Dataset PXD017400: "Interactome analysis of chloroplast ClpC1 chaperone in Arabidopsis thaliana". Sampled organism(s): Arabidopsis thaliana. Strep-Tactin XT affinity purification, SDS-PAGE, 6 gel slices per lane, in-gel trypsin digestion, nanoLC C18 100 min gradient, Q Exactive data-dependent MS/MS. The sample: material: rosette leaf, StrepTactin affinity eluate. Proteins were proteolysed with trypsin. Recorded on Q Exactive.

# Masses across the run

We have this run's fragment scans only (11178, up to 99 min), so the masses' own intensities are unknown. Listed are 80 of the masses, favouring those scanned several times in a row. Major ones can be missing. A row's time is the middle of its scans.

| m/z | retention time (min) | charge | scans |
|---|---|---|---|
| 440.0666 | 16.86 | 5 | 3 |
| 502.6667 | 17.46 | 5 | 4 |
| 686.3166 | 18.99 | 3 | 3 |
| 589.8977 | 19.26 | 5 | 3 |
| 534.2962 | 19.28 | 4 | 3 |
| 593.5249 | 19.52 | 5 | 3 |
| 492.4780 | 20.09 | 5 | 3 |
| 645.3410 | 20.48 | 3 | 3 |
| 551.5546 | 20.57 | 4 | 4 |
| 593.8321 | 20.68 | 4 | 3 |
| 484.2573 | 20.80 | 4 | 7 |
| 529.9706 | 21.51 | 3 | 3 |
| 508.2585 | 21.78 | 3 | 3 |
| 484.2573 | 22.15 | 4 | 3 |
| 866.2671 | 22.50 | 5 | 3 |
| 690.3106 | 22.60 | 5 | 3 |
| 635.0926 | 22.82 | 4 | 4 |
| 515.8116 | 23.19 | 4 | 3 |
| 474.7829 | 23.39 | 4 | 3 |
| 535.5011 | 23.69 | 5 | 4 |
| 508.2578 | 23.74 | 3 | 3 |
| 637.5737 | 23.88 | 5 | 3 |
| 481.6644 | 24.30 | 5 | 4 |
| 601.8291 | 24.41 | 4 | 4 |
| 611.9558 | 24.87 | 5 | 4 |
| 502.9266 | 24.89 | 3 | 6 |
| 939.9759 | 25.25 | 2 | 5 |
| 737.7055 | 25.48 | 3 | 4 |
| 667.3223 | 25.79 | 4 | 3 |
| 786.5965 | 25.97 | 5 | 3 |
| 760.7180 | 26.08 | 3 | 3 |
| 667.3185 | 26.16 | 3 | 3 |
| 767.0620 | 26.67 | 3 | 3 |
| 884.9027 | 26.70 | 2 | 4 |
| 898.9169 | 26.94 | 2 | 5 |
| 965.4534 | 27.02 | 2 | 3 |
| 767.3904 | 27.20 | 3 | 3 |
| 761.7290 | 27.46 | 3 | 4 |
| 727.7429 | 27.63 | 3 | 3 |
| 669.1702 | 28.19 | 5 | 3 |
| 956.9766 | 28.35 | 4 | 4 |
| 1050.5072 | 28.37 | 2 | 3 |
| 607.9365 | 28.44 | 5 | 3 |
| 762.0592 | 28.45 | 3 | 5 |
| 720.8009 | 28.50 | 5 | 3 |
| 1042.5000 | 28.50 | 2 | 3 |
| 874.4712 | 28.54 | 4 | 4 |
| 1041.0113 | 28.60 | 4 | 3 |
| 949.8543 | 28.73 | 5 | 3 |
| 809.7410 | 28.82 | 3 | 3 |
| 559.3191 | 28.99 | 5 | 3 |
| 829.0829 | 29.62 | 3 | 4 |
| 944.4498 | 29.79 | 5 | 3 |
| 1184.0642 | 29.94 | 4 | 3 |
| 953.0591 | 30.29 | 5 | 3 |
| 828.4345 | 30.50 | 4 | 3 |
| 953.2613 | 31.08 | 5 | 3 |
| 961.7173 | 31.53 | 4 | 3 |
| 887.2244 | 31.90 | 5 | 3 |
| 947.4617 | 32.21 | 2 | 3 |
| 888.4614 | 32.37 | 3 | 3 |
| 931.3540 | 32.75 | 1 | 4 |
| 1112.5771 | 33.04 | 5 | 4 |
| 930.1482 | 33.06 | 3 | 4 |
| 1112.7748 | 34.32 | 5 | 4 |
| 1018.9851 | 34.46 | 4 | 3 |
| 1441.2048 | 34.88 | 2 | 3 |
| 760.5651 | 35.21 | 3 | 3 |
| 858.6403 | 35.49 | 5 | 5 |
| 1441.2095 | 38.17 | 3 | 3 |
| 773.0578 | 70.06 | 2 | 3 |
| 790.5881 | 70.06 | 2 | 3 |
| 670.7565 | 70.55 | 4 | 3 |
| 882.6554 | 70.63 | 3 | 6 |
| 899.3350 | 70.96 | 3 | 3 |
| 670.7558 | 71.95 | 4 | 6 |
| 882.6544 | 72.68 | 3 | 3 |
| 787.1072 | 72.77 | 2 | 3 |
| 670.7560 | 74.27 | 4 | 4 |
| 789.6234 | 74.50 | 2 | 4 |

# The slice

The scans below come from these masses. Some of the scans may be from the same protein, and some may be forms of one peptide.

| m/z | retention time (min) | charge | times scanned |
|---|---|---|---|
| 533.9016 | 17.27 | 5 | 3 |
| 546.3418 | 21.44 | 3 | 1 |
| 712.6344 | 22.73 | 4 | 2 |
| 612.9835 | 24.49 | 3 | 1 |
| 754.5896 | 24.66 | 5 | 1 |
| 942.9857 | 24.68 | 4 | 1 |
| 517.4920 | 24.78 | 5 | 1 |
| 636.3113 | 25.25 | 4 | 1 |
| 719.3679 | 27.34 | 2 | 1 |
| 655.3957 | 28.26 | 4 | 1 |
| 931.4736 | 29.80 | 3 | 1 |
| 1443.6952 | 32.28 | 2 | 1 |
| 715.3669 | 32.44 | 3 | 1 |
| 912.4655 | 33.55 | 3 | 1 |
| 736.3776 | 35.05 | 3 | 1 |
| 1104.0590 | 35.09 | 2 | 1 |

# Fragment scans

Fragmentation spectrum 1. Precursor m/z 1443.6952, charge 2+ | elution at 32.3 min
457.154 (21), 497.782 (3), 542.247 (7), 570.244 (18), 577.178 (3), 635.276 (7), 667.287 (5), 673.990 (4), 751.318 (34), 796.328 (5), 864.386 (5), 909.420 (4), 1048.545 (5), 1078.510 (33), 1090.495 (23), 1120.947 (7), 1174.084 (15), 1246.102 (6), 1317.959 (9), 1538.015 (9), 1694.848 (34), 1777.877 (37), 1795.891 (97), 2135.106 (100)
Interpreted peaks: 751.318 (y6); 864.386 (y7 +I); 1090.495 (y9 +PE); 635.276 (b5); 1078.510 (b9); 1694.848 (b14); 1795.891 (b15 +T); 2135.106 (b18 +PEI); 1174.084 (b20²⁺ +PD); 1246.102 (y21-H2O²⁺); 1777.877 (b15-H2O); 570.244 (int(PDDEI))
Proposed peptide: VNYEEISKDPMKFLTPEIPDDEIY via the M+1 peak (confidence 90%)

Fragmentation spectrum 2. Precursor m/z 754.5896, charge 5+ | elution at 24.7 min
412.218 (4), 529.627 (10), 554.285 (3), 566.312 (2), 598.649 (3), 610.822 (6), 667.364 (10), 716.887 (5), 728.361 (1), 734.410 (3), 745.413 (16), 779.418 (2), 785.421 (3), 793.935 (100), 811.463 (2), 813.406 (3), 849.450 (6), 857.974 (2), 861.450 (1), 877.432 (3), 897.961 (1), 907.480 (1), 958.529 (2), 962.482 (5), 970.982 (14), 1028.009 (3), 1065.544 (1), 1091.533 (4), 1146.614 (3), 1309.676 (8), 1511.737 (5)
Interpreted peaks: 554.285 (y9²⁺); 610.822 (y10²⁺ +I); 667.364 (y11²⁺ +L); 716.887 (y12²⁺ +V); 745.413 (y13²⁺ +G); 793.935 (y14²⁺ +P); 529.627 (y14³⁺); 857.974 (y15²⁺ +Q); 962.482 (y25³⁺); 970.982 (b17²⁺); 1028.009 (b18²⁺ +N); 728.361 (b19³⁺ +Q); 785.421 (y14-NH3²⁺); 849.450 (y15-NH3²⁺); 412.218 (b4-H2O); 779.418 (b14-H2O²⁺); 861.450 (b15-NH3²⁺)
Proposed peptide: NTTIPTKKEQVFSTYSDNQPGVLIQVYEGERAR (confidence 90%)

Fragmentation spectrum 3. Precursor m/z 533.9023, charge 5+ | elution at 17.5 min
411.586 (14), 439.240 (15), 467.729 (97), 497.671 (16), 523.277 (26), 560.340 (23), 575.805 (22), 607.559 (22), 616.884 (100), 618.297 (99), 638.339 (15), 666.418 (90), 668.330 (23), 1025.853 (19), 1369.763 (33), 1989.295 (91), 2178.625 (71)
Interpreted peaks: 560.340 (y9²⁺); 616.884 (y10²⁺ +I); 411.586 (y10³⁺); 666.418 (y11²⁺ +V); 523.277 (b5); 467.729 (b9²⁺); 618.297 (b12²⁺ +PFG)
Proposed peptide: AGTRHPQEGPFGVVINRPLHKNIK (confidence 90%)

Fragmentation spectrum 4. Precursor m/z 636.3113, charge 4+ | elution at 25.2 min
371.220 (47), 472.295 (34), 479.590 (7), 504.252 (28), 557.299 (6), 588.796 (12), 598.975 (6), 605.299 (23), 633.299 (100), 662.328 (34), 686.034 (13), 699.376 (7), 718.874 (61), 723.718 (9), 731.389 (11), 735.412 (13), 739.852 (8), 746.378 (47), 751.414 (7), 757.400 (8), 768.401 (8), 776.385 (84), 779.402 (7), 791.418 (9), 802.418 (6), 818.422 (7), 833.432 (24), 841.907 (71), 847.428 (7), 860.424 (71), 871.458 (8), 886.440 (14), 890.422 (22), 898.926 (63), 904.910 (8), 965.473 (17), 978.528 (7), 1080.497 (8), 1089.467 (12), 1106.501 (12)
Interpreted peaks: 588.796 (y9²⁺); 662.328 (y10²⁺ +F); 718.874 (y11²⁺ +L); 479.590 (y11³⁺); 776.385 (y12²⁺ +D); 841.907 (y13²⁺ +M); 898.926 (y14²⁺ +N); 504.252 (b4); 633.299 (b5 +E); 746.378 (b6 +L); 860.424 (b7 +N); 1106.501 (b9 +MD); 890.422 (y14-NH3²⁺); 1089.467 (b9-NH3); 605.299 (a5)
Proposed peptide: ARFEELNMDLFRKC[Carbamidomethyl]MEPVEK (confidence 90%)

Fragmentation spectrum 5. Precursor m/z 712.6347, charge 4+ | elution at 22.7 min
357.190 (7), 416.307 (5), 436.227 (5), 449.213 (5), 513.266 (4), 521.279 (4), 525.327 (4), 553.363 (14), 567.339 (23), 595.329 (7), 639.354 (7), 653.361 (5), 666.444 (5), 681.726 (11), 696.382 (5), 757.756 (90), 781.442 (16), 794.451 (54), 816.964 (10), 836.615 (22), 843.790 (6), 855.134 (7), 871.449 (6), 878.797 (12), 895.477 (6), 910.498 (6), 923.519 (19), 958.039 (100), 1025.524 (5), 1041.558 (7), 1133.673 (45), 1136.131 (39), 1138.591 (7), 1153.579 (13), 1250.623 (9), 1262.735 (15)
Interpreted peaks: 553.363 (y4); 666.444 (y5 +I); 1133.673 (y9); 567.339 (y9²⁺); 1262.735 (y10 +E); 696.382 (y11²⁺ +E); 781.442 (y13²⁺ +GL); 816.964 (y14²⁺ +A); 958.039 (y17²⁺ +PGK); 681.726 (y18³⁺ +K); 1136.131 (y20²⁺ +PM); 757.756 (y20³⁺)
Proposed peptide: [Acetyl]-ATAYQPMKPGKAGLEEPLEQIHKIR (confidence 65%); else ATAYQPMK[Acetyl]PGKAGLEEPLEQIHKIR (confidence 20%)
Positional isomers that this scan does not fully resolve.

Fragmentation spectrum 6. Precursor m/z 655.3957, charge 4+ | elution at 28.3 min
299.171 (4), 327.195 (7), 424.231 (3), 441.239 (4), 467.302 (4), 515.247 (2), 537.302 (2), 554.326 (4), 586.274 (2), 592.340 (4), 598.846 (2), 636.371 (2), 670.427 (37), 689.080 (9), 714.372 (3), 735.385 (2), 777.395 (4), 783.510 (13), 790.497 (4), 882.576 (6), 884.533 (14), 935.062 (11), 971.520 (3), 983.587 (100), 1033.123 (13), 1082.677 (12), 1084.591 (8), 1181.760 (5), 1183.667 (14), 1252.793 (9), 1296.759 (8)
Interpreted peaks: 670.427 (y6); 783.510 (y7 +L); 882.576 (y8 +V); 1082.677 (y10 +SL); 1181.760 (y11 +V); 1252.793 (y12 +A); 790.497 (y16²⁺); 884.533 (y18²⁺ +ST); 935.062 (y19²⁺ +T); 983.587 (y20²⁺ +P); 1033.123 (y21²⁺ +V); 689.080 (y21³⁺); 441.239 (b5); 554.326 (b6 +I); 537.302 (b6-NH3); 636.371 (b7-NH3); 299.171 (int(ALN)); 515.247 (int(PTSTGA))
Proposed peptide: AAALNIVPTSTGAAKAVSLVLPQLKGK (confidence 90%)

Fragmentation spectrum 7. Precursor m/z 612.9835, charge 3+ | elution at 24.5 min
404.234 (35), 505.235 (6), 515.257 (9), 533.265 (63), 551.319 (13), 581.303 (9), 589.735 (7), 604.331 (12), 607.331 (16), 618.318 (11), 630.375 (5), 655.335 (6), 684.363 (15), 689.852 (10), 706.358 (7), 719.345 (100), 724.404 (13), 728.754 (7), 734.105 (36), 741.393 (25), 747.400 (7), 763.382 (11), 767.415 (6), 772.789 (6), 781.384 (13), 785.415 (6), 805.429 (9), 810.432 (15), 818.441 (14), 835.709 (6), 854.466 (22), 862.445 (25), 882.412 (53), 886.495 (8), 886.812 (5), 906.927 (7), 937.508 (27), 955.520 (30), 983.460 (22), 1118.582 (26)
Interpreted peaks: 533.265 (y5); 719.345 (y6 +W); 882.412 (y7 +Y); 983.460 (y8 +T); 741.393 (b9); 854.466 (b10 +L); 955.520 (b11 +T); 1118.582 (b12 +Y); 515.257 (y5-H2O); 937.508 (b11-H2O)
Proposed peptide: GLGAGKAADLTYWESAAR (confidence 90%)

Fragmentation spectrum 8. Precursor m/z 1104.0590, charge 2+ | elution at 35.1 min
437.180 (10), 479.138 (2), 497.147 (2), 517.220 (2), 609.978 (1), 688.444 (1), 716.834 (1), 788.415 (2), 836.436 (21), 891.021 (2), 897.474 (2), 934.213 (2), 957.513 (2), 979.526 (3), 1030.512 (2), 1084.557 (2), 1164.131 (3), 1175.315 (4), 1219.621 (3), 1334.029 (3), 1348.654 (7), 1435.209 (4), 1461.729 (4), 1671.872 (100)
Interpreted peaks: 1219.621 (y11); 1348.654 (y12 +E); 1461.729 (y13 +I); 1671.872 (y15 +PL); 836.436 (y15²⁺); 437.180 (b3 +SYW)
Proposed peptide: SYWVPLIEDSCKQILDAAR (confidence 90%)

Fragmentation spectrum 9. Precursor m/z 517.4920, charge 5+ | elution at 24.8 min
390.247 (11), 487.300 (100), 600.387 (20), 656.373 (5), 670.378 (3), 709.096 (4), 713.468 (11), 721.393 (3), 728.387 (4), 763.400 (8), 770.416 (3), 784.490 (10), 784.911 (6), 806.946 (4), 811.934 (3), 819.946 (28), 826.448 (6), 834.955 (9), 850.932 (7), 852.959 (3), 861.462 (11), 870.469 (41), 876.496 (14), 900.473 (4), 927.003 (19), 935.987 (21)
Interpreted peaks: 390.247 (y3 +SKR); 487.300 (y4 +P); 600.387 (y5 +I); 713.468 (y6 +I); 784.490 (y7 +A); 850.932 (b14²⁺); 900.473 (b15²⁺ +V); 935.987 (b16²⁺ +A); 927.003 (b16-H2O²⁺)
Proposed peptide: MTLDFHTNKKILEEVAIIPSKR (confidence 90%)

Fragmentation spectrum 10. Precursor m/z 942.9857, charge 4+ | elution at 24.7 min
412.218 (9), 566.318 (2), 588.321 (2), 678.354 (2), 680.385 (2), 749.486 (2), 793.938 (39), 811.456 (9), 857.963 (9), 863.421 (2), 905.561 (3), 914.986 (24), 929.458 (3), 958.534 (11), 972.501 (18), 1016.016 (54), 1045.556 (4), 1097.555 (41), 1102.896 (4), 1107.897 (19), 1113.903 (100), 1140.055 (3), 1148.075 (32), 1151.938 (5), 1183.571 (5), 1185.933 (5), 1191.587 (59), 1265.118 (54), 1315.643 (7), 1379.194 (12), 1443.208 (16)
Interpreted peaks: 588.321 (y5); 793.938 (y14²⁺); 857.963 (y15²⁺ +Q); 914.986 (y16²⁺ +N); 972.501 (y17²⁺ +D); 1016.016 (y18²⁺ +S); 1097.555 (y19²⁺ +Y); 1148.075 (y20²⁺ +T); 1191.587 (y21²⁺ +S); 1265.118 (y22²⁺ +F); 1443.208 (y25²⁺ +EQV); 1113.903 (y29³⁺); 412.218 (b4-H2O)
Proposed peptide: NTTIPTKKEQVFSTYSDNQPGVLIQVYEGERAR (confidence 90%)

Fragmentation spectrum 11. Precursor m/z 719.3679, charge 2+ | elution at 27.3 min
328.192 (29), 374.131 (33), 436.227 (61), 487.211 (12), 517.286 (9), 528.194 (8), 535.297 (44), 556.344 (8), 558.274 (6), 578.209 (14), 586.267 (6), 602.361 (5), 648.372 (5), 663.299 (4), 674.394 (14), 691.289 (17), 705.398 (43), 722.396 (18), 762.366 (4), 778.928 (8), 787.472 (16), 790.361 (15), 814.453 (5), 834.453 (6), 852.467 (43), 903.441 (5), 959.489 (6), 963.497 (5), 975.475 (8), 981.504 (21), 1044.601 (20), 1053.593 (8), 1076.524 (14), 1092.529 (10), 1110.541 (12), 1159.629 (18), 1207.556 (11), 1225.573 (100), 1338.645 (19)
Interpreted peaks: 436.227 (y4); 535.297 (y5 +V); 648.372 (y6 +I); 705.398 (y7 +G); 852.467 (y8 +F); 981.504 (y9 +E); 1110.541 (y10 +E); 1225.573 (y11 +D); 1338.645 (y12 +L); 328.192 (b3 +VLD); 586.267 (b5 +EE); 790.361 (b7 +FG); 903.441 (b8 +I); 517.286 (y5-H2O); 834.453 (y8-H2O); 963.497 (y9-H2O); 1092.529 (y10-H2O); 1207.556 (y11-H2O); 558.274 (a5); 762.366 (a7)
Proposed peptide: VLDEEFGIVKGTM (confidence 99%)

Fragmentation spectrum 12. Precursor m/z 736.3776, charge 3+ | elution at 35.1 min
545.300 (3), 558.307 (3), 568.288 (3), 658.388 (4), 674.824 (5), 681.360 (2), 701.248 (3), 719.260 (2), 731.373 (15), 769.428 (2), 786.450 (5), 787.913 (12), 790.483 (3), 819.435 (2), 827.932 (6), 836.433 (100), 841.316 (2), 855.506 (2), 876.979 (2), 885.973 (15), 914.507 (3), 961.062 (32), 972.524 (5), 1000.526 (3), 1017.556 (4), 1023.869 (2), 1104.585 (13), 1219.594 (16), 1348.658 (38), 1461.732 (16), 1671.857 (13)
Same neutral mass as scan 8, in a different charge state and at about the same time. The peaks in common include that scan's y11, y12, y13, y15 and y15²⁺.
Interpreted peaks: 545.300 (y5); 658.388 (y6 +I); 786.450 (y7 +Q); 1017.556 (y9 +CK); 1104.585 (y10 +S); 1219.594 (y11 +D); 1348.658 (y12 +E); 674.824 (y12²⁺); 1461.732 (y13 +I); 731.373 (y13²⁺); 787.913 (y14²⁺ +L); 1671.857 (y15 +P); 836.433 (y15²⁺); 885.973 (y16²⁺ +V); 769.428 (y7-NH3); 1000.526 (y9-NH3); 827.932 (y15-NH3²⁺); 876.979 (y16-H2O²⁺)
Proposed peptide: SYWVPLIEDSCKQILDAAR (confidence 99%)

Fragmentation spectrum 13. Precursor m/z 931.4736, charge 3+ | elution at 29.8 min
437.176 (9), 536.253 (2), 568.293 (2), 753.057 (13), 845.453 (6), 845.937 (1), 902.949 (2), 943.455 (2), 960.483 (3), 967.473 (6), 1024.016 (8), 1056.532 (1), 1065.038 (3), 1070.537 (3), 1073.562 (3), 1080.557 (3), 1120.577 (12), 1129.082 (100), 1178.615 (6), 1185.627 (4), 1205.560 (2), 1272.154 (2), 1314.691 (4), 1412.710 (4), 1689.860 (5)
Compared with scan 12, this peptide measures about 585.29 Da heavier. Shifted by that mass, divided by the ion's charge: that scan's y10 to 1689.860 (y15 here), y12²⁺ to 967.473 (y17²⁺ here), y13²⁺ to 1024.016 (y18²⁺ here), y14²⁺ to 1080.557 (y19²⁺ here), y15²⁺ to 1129.082 (y20²⁺ here).
Interpreted peaks: 845.453 (y8); 960.483 (y9 +D); 1073.562 (y10 +L); 1314.691 (y12 +QI); 1689.860 (y15 +SC[Carbamidomethyl]K); 902.949 (y16²⁺ +D); 967.473 (y17²⁺ +E); 1024.016 (y18²⁺ +I); 1080.557 (y19²⁺ +L); 1129.082 (y20²⁺ +P); 1178.615 (y21²⁺ +V); 437.176 (b3 +SYW); 536.253 (b4 +V); 943.455 (y9-NH3); 1056.532 (y10-NH3); 1120.577 (y20-NH3²⁺); 568.293 (int(PLIED))
Proposed peptide: SYWVPLIEDSC[Carbamidomethyl]KQILDAARNTNAK (confidence 90%)

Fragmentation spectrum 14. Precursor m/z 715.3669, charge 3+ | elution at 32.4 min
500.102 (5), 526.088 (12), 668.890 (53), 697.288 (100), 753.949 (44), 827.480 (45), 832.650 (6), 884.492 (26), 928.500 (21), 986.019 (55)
Interpreted peaks: 668.890 (y11²⁺); 753.949 (y13²⁺ +GI); 827.480 (y14²⁺ +F); 928.500 (y16²⁺ +SD); 986.019 (y17²⁺ +D)
Proposed peptide: [Acetyl]-MDSDFGIPRELSPLQQLR (confidence 90%)

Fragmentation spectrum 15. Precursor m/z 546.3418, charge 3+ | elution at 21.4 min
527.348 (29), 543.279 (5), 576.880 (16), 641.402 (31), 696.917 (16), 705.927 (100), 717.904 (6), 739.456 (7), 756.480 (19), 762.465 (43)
Interpreted peaks: 756.480 (y6); 527.348 (y9²⁺ +AII); 576.880 (y10²⁺ +V); 641.402 (y11²⁺ +E); 705.927 (y12²⁺ +E); 762.465 (y13²⁺ +L); 739.456 (y6-NH3); 696.917 (y12-H2O²⁺)
Proposed peptide: ILEEVAIIPSKRLR (confidence 90%)

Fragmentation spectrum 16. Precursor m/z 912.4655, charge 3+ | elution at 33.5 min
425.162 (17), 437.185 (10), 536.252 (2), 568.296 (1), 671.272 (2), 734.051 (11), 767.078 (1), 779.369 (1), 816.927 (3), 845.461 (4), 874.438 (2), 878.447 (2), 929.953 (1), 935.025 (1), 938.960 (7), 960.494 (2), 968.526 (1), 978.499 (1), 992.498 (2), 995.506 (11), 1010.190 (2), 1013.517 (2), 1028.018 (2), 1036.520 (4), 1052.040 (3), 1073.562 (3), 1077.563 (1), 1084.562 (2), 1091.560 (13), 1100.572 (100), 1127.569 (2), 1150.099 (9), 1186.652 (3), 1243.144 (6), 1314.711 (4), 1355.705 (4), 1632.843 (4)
Relative to scan 13, this peptide measures about 57.02 Da lighter. Recurring here: scan 13's b3, b4, y8, y9, y10 and y12. Moved by the same mass, divided by the ion's charge: scan 13's y15 to 1632.843, y16²⁺ to 874.438, y17²⁺ to 938.960, y18²⁺ to 995.506, y19²⁺ to 1052.040.
Interpreted peaks: 845.461 (y8); 960.494 (y9 +D); 1073.562 (y10 +L); 1186.652 (y11 +I); 1314.711 (y12 +Q); 1632.843 (y15 +SCK); 816.927 (y15²⁺); 874.438 (y16²⁺ +D); 938.960 (y17²⁺ +E); 995.506 (y18²⁺ +I); 1052.040 (y19²⁺ +L); 1100.572 (y20²⁺ +P); 1150.099 (y21²⁺ +V); 767.078 (y21³⁺); 1243.144 (y22²⁺ +W); 437.185 (b3 +SYW); 536.252 (b4 +V); 929.953 (y17-H2O²⁺); 1091.560 (y20-H2O²⁺); 568.296 (int(PLIED))
Proposed peptide: SYWVPLIEDSCKQILDAARNTNAK (confidence 99%)

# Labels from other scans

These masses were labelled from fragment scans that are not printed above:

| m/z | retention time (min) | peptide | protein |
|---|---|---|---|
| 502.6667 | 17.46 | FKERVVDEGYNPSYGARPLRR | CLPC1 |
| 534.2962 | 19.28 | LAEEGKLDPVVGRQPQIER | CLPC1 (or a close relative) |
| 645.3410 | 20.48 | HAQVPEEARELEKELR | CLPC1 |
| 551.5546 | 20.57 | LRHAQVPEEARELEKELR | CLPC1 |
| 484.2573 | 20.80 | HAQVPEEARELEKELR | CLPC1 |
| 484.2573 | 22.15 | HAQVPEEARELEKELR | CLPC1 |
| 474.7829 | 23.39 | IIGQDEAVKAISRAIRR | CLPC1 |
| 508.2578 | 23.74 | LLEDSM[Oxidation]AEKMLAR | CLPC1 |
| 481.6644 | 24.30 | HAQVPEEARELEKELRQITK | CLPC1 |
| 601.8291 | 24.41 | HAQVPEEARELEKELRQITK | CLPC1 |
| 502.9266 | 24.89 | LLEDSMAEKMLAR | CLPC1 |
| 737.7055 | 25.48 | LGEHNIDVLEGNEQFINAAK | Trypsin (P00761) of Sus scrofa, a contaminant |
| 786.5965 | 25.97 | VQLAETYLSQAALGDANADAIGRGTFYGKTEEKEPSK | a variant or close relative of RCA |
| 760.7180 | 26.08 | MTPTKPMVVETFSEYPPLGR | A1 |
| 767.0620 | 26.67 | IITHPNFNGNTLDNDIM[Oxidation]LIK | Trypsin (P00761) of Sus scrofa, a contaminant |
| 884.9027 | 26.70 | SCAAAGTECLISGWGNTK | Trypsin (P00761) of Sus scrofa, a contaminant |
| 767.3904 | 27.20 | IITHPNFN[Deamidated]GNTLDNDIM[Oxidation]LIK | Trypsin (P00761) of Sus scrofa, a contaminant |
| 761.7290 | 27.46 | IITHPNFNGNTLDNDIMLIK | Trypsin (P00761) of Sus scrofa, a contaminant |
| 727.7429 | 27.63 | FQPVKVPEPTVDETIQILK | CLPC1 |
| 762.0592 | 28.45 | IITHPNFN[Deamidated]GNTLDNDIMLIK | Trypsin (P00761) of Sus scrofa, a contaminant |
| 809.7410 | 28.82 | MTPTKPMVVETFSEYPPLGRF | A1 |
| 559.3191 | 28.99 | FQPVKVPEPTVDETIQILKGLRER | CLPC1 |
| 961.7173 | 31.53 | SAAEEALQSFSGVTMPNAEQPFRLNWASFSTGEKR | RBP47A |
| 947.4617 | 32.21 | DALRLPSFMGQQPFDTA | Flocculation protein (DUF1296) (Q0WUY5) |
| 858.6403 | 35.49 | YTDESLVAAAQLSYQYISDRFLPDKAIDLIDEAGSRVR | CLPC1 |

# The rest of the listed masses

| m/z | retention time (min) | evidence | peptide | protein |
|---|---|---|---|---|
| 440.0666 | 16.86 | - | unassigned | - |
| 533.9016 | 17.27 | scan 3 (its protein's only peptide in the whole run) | AGTRHPQEGPFGVVINRPLHKNIK | F14M2.10 (rests on one peptide) |
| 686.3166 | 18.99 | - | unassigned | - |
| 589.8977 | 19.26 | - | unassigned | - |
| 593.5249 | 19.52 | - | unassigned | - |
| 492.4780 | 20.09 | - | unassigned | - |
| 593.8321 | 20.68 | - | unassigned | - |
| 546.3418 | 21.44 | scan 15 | ILEEVAIIPSKRLR | RPS17A (or a close relative) |
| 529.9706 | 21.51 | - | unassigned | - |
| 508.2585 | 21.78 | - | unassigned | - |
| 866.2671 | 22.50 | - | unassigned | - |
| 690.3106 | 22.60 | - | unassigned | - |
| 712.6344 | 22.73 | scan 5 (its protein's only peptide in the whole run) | [Acetyl]-ATAYQPMKPGKAGLEEPLEQIHKIR (site uncertain) | RPS20A (rests on one peptide) |
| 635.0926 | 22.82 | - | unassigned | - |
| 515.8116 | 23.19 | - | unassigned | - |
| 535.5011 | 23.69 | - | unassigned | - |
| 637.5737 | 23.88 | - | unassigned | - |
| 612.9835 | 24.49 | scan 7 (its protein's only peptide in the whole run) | GLGAGKAADLTYWESAAR | UGD2 (or a close relative) (rests on one peptide) |
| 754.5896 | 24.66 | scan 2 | NTTIPTKKEQVFSTYSDNQPGVLIQVYEGERAR | HSP70-1 (or a close relative) |
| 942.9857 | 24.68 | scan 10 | NTTIPTKKEQVFSTYSDNQPGVLIQVYEGERAR | HSP70-1 (or a close relative) |
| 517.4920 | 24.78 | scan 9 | MTLDFHTNKKILEEVAIIPSKR | RPS17A (or a close relative) |
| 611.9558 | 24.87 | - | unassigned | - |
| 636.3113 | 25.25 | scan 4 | ARFEELNMDLFRKC[Carbamidomethyl]MEPVEK | HSP70-1 (or a close relative) |
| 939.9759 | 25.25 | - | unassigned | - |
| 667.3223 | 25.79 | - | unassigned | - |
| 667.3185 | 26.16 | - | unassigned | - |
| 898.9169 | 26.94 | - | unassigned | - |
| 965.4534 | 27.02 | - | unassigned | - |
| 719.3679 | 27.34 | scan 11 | VLDEEFGIVKGTM | GAPB |
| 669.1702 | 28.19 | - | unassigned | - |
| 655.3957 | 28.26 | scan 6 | AAALNIVPTSTGAAKAVSLVLPQLKGK | GAPB |
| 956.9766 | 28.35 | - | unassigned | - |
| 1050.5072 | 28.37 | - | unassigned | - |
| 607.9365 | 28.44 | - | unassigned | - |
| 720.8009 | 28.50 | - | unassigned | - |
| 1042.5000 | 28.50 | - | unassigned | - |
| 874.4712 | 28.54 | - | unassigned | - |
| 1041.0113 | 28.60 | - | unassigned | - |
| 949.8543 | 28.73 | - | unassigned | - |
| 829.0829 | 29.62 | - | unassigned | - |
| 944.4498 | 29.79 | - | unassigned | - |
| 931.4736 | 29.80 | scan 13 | SYWVPLIEDSC[Carbamidomethyl]KQILDAARNTNAK | RPS10 |
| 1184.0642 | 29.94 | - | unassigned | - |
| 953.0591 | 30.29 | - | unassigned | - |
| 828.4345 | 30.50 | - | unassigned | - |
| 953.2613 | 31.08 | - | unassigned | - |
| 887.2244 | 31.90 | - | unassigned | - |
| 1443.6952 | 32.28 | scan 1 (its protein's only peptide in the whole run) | VNYEEISKDPMKFLTPEIPDDEIY via the M+1 peak | CLPP4 (rests on one peptide) |
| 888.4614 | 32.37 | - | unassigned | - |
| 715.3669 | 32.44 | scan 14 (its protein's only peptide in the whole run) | [Acetyl]-MDSDFGIPRELSPLQQLR | PFP-ALPHA1 (or a close relative) (rests on one peptide) |
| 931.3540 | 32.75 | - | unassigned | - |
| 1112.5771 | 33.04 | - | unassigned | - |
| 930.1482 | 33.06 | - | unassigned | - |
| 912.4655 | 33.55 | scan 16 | SYWVPLIEDSCKQILDAARNTNAK | RPS10 |
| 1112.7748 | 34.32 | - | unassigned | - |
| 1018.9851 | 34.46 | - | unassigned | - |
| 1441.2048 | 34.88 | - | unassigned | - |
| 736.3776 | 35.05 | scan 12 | SYWVPLIEDSCKQILDAAR | RPS10 |
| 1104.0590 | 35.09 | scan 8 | SYWVPLIEDSCKQILDAAR | RPS10 |
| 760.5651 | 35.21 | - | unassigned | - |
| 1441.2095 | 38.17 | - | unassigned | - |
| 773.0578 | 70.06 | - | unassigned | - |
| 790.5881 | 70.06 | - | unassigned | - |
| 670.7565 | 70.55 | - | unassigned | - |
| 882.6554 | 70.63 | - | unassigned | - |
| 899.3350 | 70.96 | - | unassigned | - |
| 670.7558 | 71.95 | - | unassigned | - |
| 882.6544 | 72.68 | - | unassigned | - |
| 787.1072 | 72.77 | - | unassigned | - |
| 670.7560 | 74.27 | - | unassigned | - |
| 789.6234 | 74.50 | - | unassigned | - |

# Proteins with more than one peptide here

- Scans 2, 4 and 10: 2 peptides of Heat shock 70 kDa protein 1 (HSP70-1, P22953). These scans cover residues 306-325 and 423-455 of its 651 residues. Each could also come from a close relative.
- Scans 6 and 11: 2 peptides of Glyceraldehyde-3-phosphate dehydrogenase GAPB, chloroplastic (GAPB, P25857). These scans cover residues 246-258 and 283-309 of its 447 residues.
- Scans 8, 12, 13 and 16: 2 peptides of Small ribosomal subunit protein uS10c (RPS10, Q9LK61). These scans cover residues 101-124 of its 191 residues.
- Scans 9 and 15: 2 peptides of Small ribosomal subunit protein eS17z (RPS17A, P49205). These scans cover residues 24-47 of its 141 residues. Each could also come from a close relative.